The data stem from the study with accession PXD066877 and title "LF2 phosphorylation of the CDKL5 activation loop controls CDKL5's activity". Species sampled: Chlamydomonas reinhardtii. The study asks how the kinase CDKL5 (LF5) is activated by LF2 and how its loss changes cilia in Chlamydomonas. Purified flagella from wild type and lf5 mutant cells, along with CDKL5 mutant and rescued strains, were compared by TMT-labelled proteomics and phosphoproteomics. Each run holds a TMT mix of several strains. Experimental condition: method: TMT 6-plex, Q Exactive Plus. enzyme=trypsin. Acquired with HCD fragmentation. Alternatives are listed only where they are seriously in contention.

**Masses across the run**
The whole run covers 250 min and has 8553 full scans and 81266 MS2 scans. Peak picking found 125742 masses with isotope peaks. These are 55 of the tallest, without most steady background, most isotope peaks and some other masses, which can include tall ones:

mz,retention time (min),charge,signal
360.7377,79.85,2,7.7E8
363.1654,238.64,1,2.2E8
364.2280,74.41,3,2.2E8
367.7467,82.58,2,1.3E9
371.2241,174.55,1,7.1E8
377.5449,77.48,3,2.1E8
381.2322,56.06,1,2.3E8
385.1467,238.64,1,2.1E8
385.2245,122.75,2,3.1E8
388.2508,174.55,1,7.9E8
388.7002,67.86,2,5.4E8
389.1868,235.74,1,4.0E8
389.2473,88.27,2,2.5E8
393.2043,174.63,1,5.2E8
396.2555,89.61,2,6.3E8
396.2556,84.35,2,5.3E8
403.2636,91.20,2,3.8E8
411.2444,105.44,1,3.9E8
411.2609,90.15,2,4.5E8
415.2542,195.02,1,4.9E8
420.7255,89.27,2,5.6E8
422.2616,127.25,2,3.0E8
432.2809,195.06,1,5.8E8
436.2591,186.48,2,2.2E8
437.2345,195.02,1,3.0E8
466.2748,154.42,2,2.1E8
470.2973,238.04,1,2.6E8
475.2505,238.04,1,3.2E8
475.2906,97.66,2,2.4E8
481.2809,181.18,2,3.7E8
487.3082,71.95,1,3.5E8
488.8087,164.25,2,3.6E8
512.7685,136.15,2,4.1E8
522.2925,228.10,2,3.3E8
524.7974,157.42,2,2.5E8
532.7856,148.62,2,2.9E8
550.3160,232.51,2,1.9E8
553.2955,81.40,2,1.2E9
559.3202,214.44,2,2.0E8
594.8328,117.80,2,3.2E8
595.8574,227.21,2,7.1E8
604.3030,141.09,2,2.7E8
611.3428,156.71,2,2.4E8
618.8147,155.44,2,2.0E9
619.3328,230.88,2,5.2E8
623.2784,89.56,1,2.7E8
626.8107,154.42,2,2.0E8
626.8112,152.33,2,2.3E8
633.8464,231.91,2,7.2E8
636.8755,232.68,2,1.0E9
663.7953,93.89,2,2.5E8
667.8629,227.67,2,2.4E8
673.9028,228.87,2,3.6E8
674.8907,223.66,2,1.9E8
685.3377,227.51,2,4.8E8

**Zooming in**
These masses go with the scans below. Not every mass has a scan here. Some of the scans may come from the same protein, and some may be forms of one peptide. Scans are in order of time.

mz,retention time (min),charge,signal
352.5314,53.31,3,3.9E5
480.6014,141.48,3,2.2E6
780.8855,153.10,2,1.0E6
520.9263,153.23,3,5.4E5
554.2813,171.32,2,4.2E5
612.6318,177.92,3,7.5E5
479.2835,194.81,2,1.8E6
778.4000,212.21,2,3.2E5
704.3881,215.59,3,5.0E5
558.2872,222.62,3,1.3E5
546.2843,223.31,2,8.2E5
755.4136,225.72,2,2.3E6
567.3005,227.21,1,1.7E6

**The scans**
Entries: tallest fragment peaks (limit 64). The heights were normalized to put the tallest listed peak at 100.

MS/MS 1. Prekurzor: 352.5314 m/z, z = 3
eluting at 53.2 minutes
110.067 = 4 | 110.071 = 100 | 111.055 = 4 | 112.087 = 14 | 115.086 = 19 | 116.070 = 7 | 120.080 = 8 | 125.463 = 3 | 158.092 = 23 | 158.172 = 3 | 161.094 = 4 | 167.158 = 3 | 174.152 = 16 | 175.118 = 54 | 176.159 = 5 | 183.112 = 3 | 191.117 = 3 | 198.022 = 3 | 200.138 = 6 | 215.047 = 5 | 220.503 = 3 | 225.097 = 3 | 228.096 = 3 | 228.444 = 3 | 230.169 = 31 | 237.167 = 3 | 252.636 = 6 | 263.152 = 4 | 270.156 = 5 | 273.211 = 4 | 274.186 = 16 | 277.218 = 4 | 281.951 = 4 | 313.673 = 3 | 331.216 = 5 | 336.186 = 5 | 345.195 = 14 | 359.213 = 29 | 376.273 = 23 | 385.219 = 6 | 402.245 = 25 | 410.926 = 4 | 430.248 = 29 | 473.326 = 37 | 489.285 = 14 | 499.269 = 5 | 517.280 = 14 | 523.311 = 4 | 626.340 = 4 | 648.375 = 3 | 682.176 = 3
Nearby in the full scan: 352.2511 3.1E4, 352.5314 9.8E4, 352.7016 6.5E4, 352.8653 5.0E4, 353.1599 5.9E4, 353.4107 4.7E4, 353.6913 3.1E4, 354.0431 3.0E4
Peptide matches:
1. [TMT6plex]-EASHQVR (probable)
Protein: Uncharacterized protein (CHLRE_10g454600v5, A0A2K3DBE6)
Marked peaks:
110.071  immonium H
112.087  immonium R-NH3
158.092  y1-NH3
175.118  y1
225.097  int(SH)
230.169  tag ion
270.156  y4 2+
274.186  y2
313.673  y5 2+
331.216  a1
359.213  b1
385.219  y3-NH3
402.245  y3
430.248  b2
489.285  a3
499.269  b3-H2O
517.280  b3
626.340  y5

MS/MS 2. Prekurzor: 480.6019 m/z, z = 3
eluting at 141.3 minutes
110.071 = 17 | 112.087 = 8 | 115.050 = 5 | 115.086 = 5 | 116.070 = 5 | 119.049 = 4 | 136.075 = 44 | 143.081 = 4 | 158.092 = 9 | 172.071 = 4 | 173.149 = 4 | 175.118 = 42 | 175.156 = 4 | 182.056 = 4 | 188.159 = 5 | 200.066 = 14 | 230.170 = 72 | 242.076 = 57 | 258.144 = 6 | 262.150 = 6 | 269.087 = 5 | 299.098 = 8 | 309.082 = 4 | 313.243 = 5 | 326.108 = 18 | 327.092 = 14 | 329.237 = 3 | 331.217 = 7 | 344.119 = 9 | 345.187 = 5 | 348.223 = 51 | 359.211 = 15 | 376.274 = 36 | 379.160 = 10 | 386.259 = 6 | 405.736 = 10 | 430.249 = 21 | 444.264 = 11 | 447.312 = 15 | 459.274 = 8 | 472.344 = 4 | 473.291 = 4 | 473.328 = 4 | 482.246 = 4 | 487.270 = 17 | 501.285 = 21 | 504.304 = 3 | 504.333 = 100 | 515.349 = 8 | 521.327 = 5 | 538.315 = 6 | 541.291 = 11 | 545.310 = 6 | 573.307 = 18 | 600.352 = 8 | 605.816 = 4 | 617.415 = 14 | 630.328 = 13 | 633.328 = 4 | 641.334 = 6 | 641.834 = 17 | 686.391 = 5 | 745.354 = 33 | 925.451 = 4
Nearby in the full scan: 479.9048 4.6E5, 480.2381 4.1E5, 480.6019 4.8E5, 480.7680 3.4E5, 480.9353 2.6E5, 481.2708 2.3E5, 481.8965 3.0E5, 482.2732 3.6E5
Peptide matches:
1. [TMT6plex]-EAAEDYK[TMT6plex]R (confident)
Protein: Phospholipid-transporting ATPase (CHLRE_12g536000v5, A0A2K3D560)
Marked peaks:
112.087  immonium R-NH3
136.075  immonium Y
158.092  y1-NH3
175.118  y1
230.170  tag ion
331.217  a1
348.223  y3 2+
359.211  b1
405.736  y4 2+
430.249  b2
473.291  a3
501.285  b3
515.349  y2-NH3
541.291  y7 2+
630.328  b4
745.354  b5

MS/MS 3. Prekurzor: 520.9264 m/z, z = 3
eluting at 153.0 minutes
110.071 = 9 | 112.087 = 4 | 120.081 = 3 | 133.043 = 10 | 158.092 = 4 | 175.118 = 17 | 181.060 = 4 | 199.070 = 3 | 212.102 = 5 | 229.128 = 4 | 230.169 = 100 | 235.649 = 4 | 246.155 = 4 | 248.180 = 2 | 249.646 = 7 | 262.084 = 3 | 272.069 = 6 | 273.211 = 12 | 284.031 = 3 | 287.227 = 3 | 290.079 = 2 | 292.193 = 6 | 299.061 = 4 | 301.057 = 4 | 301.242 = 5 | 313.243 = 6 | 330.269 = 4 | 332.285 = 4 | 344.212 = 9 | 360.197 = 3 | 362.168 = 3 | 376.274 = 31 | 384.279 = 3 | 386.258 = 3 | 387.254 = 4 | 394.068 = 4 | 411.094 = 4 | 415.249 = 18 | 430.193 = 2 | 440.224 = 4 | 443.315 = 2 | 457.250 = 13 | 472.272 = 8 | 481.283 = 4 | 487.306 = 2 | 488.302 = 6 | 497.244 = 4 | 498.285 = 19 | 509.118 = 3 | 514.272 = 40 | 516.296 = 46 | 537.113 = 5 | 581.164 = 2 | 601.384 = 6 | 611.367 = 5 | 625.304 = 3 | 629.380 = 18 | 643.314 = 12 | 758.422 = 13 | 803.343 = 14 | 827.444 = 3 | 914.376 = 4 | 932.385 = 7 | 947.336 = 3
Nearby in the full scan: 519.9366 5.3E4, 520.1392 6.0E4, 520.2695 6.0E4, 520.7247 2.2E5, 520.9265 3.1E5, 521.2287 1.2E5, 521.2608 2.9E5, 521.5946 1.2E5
Peptide matches:
1. [TMT6plex]-NATIEC[Carbamidomethyl]EGPNAR (confident)
Protein: Phospholipid-transporting ATPase (CHLRE_12g536000v5, A0A2K3D560)
Marked peaks:
112.087  immonium R-NH3
133.043  immonium C(cam)
158.092  y1-NH3
175.118  y1
212.102  int(PN)
229.128  y4 2+
230.169  tag ion
246.155  y2
262.084  int(EC[Carbamidomethyl]-CO)
272.069  int(EC[Carbamidomethyl]-H2O)
290.079  int(EC[Carbamidomethyl])
344.212  b1
360.197  y3
387.254  a2
415.249  b2
440.224  y4-NH3
457.250  y4
488.302  a3
497.244  y5-NH3
498.285  b3-H2O
514.272  y5
516.296  b3
601.384  a4
611.367  b4-H2O
625.304  y6-H2O
629.380  b4
643.314  y6
758.422  b5
803.343  y7
914.376  y8-H2O
932.385  y8

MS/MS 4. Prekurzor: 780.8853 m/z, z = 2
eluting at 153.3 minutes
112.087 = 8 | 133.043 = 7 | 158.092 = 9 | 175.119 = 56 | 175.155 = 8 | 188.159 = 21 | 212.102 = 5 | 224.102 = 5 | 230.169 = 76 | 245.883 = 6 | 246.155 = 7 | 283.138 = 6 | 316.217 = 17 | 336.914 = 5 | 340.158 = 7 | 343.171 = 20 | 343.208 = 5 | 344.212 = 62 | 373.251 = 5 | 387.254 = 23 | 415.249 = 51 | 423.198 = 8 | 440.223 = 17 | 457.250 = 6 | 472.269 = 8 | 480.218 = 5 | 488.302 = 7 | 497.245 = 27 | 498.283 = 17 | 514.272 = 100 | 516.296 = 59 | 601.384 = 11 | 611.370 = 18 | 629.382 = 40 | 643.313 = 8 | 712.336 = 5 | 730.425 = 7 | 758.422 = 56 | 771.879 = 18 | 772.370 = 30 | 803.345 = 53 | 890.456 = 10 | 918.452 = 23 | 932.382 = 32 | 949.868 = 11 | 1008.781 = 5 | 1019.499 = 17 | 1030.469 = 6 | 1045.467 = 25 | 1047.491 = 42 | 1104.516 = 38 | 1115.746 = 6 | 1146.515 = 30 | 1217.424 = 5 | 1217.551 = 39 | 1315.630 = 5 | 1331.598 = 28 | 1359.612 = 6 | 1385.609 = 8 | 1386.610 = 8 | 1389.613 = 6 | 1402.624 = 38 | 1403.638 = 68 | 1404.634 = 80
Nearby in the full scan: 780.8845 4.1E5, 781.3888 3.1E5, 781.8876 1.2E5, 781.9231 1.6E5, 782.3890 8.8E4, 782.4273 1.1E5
Same neutral mass as scan 3, at another charge and at about the same time. The peaks in common include scan 3's b5, y1, y2, y4, y5, y6, y7 and y8.
Peptide matches:
1. [TMT6plex]-NATIEC[Carbamidomethyl]EGPNAR (confident)
Protein: Phospholipid-transporting ATPase (CHLRE_12g536000v5, A0A2K3D560)
Marked peaks:
112.087  immonium R-NH3
133.043  immonium C(cam)
158.092  y1-NH3
175.119  y1
212.102  int(PN)
230.169  tag ion
246.155  y2
283.138  int(PNA)
316.217  a1
340.158  int(GPNA)
343.171  y3-NH3
344.212  b1
387.254  a2
415.249  b2
440.223  y4-NH3
457.250  y4
488.302  a3
497.245  y5-NH3
498.283  b3-H2O
514.272  y5
516.296  b3
601.384  a4
611.370  b4-H2O
629.382  b4
643.313  y6
730.425  a5
758.422  b5
771.879  prec-H2O 2+
772.370  prec-NH3 2+
803.345  y7
890.456  a6
918.452  b6
932.382  y8
1019.499  a7
1030.469  b7-NH3
1045.467  y9
1047.491  b7
1104.516  b8
1146.515  y10
1217.551  y11

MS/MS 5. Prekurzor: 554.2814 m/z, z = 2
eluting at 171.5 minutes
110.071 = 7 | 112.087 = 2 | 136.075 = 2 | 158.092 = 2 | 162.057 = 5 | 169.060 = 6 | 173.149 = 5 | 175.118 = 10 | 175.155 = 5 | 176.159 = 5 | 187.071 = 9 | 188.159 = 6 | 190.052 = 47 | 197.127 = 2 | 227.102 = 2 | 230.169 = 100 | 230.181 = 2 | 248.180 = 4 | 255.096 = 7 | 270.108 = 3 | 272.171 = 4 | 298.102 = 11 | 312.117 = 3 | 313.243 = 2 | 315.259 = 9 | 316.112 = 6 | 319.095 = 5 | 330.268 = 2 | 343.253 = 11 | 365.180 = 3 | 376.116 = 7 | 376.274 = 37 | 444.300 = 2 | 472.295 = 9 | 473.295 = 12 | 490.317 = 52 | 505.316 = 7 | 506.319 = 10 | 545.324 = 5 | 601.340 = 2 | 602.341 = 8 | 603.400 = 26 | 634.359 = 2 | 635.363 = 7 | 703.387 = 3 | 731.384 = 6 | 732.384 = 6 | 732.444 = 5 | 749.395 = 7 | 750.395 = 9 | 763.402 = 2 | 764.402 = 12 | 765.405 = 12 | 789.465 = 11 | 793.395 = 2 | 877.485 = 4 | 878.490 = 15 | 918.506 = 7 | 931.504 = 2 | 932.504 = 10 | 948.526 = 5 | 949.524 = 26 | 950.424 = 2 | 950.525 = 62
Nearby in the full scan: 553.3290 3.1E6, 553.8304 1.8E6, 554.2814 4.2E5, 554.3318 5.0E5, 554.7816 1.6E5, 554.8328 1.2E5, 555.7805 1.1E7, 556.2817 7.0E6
Peptide matches:
1. [Acetyl]-M[Oxidation]EGEINK[TMT6plex] (confident)
Protein: Uncharacterized protein (CHLRE_03g205697v5, A0A2K3DZT4)
Marked peaks:
162.057  a1
190.052  b1
230.169  tag ion
255.096  b2-CH4SO
298.102  int(EGE-H2O)
312.117  b3-CH4SO
316.112  int(EGE)
319.095  b2
376.116  b3
376.274  y1
473.295  y2-NH3
490.317  y2
603.400  y3
732.444  y4
789.465  y5
918.506  y6

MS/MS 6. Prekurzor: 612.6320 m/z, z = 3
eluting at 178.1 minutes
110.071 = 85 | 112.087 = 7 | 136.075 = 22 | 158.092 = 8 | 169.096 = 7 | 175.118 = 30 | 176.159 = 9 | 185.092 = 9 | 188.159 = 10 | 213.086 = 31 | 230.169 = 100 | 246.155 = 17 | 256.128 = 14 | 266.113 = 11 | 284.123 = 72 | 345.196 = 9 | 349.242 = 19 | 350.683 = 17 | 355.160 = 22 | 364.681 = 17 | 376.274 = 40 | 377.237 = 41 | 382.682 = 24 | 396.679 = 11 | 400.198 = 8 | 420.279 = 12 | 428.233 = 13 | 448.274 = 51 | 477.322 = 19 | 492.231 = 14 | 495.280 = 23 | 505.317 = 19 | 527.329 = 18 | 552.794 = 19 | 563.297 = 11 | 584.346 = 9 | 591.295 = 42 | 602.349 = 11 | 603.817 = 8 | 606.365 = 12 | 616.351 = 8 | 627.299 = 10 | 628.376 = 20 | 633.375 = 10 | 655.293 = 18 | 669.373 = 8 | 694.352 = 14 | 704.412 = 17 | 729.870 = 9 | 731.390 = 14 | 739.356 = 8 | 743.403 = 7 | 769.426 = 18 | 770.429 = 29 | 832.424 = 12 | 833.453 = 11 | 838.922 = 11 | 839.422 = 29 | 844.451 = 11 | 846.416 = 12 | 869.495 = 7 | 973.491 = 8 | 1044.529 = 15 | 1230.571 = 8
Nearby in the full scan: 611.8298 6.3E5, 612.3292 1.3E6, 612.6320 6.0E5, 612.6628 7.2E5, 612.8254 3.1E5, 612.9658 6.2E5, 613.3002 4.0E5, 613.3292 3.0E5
Peptide matches:
1. [TMT6plex]-DM[Oxidation]YHAETDTPALAR (confident)
Protein: Phospholipid-transporting ATPase (CHLRE_12g536000v5, A0A2K3D560)
Marked peaks:
110.071  immonium H
112.087  immonium R-NH3
136.075  immonium Y
158.092  y1-NH3
175.118  y1
230.169  tag ion
246.155  y2
345.196  b1
396.679  b4 2+
428.233  b2-CH4SO
492.231  b2
527.329  y5
591.295  y11 2+
627.299  a3
628.376  y6
655.293  b3
743.403  y7
844.451  y8
973.491  y9
1044.529  y10
Likely interfering peptide: [TMT6plex]-FAPGEDREAQEK[TMT6plex] (3+), giving y1 376.274, b2 448.274, y2 505.317, b4 602.349, y3 633.375, y4 704.412, b5 731.390, y5 833.453, b6 846.416

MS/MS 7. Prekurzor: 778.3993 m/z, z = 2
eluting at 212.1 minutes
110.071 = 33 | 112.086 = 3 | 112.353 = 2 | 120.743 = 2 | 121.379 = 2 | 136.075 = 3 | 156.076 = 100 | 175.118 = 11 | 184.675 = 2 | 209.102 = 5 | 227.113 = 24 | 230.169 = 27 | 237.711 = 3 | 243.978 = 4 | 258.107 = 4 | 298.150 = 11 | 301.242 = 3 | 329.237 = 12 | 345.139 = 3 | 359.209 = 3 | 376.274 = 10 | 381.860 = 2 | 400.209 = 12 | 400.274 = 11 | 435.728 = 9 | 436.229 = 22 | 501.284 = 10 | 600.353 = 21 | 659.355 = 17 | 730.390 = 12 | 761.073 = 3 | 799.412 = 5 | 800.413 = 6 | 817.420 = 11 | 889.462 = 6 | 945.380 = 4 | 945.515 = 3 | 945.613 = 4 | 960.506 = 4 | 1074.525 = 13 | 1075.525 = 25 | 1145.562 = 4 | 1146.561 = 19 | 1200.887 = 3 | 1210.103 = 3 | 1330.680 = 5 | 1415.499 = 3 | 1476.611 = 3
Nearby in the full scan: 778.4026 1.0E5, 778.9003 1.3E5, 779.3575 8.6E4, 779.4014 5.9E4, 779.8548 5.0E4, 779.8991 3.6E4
Peptide matches: unknown

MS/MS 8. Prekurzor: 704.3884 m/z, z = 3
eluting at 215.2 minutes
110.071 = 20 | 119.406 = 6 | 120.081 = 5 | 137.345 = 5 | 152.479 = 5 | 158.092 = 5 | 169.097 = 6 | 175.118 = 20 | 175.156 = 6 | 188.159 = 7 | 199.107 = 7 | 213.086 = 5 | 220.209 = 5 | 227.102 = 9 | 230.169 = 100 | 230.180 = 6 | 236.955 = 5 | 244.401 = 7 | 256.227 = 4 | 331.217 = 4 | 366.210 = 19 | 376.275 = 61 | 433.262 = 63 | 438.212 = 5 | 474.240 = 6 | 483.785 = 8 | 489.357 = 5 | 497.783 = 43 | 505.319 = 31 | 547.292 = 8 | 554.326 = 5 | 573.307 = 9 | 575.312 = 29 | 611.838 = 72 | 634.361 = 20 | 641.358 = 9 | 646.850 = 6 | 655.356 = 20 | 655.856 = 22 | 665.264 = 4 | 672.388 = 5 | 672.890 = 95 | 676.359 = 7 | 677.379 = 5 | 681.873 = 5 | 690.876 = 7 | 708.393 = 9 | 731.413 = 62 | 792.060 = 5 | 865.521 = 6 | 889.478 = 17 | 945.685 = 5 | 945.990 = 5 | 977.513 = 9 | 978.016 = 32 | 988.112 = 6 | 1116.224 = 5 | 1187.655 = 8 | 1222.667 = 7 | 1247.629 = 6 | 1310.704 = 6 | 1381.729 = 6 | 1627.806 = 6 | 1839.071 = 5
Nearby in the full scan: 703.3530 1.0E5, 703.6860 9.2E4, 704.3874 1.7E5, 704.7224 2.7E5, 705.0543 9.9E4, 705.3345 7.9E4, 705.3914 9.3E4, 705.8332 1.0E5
Peptide matches:
1. [TMT6plex]-K[TMT6plex]YDEIDSAPEEK[TMT6plex] (confident)
Protein: Elongation factor Tu, chloroplastic (tufA, P17746)
Marked peaks:
169.097  int(AP)
199.107  int(PE-CO)
227.102  int(PE)
230.169  tag ion
366.210  y4 2+
376.275  y1
433.262  b3 2+
497.783  b4 2+
505.319  y2
554.326  b5 2+
611.838  b6 2+
634.361  y3
646.850  b7-NH3 2+
655.356  b7 2+
655.856  b7 2+ isotope
681.873  b8-H2O 2+
690.876  b8 2+
731.413  y4
865.521  b3
889.478  y6
1222.667  b6

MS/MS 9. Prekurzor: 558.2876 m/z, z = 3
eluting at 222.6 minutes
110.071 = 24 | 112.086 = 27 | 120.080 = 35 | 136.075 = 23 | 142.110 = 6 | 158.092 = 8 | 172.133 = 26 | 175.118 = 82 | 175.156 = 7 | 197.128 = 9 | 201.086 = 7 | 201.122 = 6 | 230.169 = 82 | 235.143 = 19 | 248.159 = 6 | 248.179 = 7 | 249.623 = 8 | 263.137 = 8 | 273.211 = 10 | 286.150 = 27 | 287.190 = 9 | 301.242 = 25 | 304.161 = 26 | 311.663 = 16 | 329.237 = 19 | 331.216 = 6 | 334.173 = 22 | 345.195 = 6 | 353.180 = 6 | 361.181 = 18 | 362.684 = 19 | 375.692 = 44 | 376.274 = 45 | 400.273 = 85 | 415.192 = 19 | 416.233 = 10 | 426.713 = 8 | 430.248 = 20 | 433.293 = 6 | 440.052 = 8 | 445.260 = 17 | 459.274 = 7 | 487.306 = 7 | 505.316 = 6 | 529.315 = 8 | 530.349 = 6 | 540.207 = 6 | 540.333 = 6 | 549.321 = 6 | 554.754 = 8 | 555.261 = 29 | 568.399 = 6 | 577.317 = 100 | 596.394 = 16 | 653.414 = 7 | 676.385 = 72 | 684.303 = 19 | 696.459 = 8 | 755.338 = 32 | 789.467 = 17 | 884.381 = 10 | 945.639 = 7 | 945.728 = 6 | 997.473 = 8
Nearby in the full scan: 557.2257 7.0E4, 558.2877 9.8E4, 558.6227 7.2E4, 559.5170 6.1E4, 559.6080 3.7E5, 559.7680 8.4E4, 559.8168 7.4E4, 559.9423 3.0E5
Peptide matches:
1. [TMT6plex]-EAFVIEAEGHGER (confident)
Protein: Uncharacterized protein (CHLRE_06g263500v5, A8HX36)
Marked peaks:
110.071  immonium H
112.086  immonium R-NH3
120.080  immonium F
158.092  y1-NH3
175.118  y1
201.086  int(EA)
230.169  tag ion
249.623  y4 2+
286.150  y2-H2O
304.161  y2
331.216  a1
361.181  y3
430.248  b2
549.321  a3
555.261  y5
577.317  b3
676.385  b4
684.303  y6
755.338  y7
789.467  b5
884.381  y8
997.473  y9

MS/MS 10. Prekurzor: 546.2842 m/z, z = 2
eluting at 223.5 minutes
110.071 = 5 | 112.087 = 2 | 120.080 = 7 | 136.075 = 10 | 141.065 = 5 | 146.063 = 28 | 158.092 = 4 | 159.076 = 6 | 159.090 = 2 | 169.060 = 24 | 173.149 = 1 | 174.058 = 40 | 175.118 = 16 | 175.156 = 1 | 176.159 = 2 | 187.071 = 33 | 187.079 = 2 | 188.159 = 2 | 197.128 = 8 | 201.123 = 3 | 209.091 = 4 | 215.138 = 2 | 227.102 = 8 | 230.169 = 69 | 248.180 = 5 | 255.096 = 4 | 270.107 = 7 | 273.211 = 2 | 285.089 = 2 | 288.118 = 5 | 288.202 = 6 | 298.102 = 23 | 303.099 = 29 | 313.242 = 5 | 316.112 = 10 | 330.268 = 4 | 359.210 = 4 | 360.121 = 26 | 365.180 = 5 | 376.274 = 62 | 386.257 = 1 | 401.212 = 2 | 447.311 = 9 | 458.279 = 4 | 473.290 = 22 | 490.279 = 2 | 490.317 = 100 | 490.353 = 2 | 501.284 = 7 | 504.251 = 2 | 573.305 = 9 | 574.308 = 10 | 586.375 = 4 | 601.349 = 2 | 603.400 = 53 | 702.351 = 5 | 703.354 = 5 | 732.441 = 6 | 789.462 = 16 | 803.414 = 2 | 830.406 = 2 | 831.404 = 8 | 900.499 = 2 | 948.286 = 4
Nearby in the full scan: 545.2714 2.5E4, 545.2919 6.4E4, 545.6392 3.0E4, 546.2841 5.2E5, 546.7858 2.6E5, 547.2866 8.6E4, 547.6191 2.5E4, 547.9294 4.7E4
Compared with scan 5, this peptide measures about 15.99 Da lighter. The peaks in common include scan 5's y1, y2, y3, y4 and y5. Moved by the same mass: scan 5's b1 to 174.058, b2 to 303.099, b3 to 360.121.
Peptide matches:
1. [Acetyl]-MEGEINK[TMT6plex] (confident)
Protein: Uncharacterized protein (CHLRE_03g205697v5, A0A2K3DZT4)
Marked peaks:
146.063  a1
159.076  int(EG-CO)
169.060  int(EG-H2O)
174.058  b1
187.071  int(EG)
230.169  tag ion
285.089  b2-H2O
298.102  int(EGE-H2O)
303.099  b2
316.112  int(EGE)
360.121  b3
376.274  y1
473.290  y2-NH3
490.317  y2
586.375  y3-NH3
603.400  y3
732.441  y4
789.462  y5
900.499  y6-H2O

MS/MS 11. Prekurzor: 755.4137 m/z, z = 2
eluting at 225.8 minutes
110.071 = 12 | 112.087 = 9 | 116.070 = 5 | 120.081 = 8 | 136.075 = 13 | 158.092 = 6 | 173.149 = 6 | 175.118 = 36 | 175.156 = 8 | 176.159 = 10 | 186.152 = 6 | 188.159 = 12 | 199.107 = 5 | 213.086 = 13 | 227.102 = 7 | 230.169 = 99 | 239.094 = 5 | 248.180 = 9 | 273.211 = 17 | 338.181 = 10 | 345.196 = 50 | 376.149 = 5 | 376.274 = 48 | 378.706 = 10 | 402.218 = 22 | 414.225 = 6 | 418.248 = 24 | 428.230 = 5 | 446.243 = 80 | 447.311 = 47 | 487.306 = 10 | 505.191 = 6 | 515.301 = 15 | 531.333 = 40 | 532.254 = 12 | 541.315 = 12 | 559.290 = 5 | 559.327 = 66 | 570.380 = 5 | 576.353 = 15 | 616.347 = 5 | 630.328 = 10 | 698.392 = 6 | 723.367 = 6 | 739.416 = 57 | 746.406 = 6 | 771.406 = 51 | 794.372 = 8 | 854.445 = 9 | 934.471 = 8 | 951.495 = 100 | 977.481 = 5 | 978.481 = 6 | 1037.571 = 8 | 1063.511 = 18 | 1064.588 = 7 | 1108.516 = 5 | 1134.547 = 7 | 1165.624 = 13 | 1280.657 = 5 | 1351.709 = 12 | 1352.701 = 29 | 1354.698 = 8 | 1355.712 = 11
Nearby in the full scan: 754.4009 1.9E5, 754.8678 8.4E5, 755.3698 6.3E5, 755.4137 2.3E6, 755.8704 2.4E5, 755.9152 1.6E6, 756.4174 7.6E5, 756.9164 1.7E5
Peptide matches:
1. [TMT6plex]-DTLPDYEAK[TMT6plex] (confident)
Protein: Acireductone dioxygenase (CHLRE_12g542850v5, A8IY04)
Marked peaks:
136.075  immonium Y
213.086  int(PD)
230.169  tag ion
345.196  b1
376.149  int(PDY)
376.274  y1
418.248  a2
428.230  b2-H2O
446.243  b2
447.311  y2
505.191  int(PDYE)
531.333  a3
541.315  b3-H2O
559.327  b3
576.353  y3
739.416  y4
746.406  prec-H2O 2+
771.406  b5
854.445  y5
934.471  b6
951.495  y6
1063.511  b7
1064.588  y7
1134.547  b8
1165.624  y8
Likely interfering peptide: [TMT6plex]-GDLTMTEPMER (2+), giving y1 175.118, b2 402.218, b3 515.301, y4 532.254, b4 616.347, b7 977.481

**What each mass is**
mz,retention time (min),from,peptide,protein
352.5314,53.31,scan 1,[TMT6plex]-EASHQVR,Uncharacterized protein (A0A2K3DBE6)
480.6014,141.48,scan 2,[TMT6plex]-EAAEDYK[TMT6plex]R,Phospholipid-transporting ATPase (A0A2K3D560)
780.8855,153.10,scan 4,[TMT6plex]-NATIEC[Carbamidomethyl]EGPNAR,Phospholipid-transporting ATPase (A0A2K3D560)
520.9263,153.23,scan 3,[TMT6plex]-NATIEC[Carbamidomethyl]EGPNAR,Phospholipid-transporting ATPase (A0A2K3D560)
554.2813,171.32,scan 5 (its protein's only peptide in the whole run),[Acetyl]-M[Oxidation]EGEINK[TMT6plex],Uncharacterized protein (A0A2K3DZT4) (rests on one peptide)
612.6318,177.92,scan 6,[TMT6plex]-DM[Oxidation]YHAETDTPALAR,Phospholipid-transporting ATPase (A0A2K3D560)
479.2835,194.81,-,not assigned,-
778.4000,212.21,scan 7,not assigned,-
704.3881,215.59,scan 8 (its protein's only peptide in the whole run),[TMT6plex]-K[TMT6plex]YDEIDSAPEEK[TMT6plex],tufA (rests on one peptide)
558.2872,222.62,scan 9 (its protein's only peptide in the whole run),[TMT6plex]-EAFVIEAEGHGER,Uncharacterized protein (A8HX36) (rests on one peptide)
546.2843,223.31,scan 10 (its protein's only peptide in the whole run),[Acetyl]-MEGEINK[TMT6plex],Uncharacterized protein (A0A2K3DZT4) (rests on one peptide)
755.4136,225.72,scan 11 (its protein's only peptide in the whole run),[TMT6plex]-DTLPDYEAK[TMT6plex],Acireductone dioxygenase (A8IY04) (rests on one peptide)
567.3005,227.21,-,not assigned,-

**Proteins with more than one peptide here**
- Scans 2, 3, 4 and 6: 3 peptides of Phospholipid-transporting ATPase (CHLRE_12g536000v5, A0A2K3D560). These scans cover residues 104-111, 206-217 and 380-393 of its 1417 residues.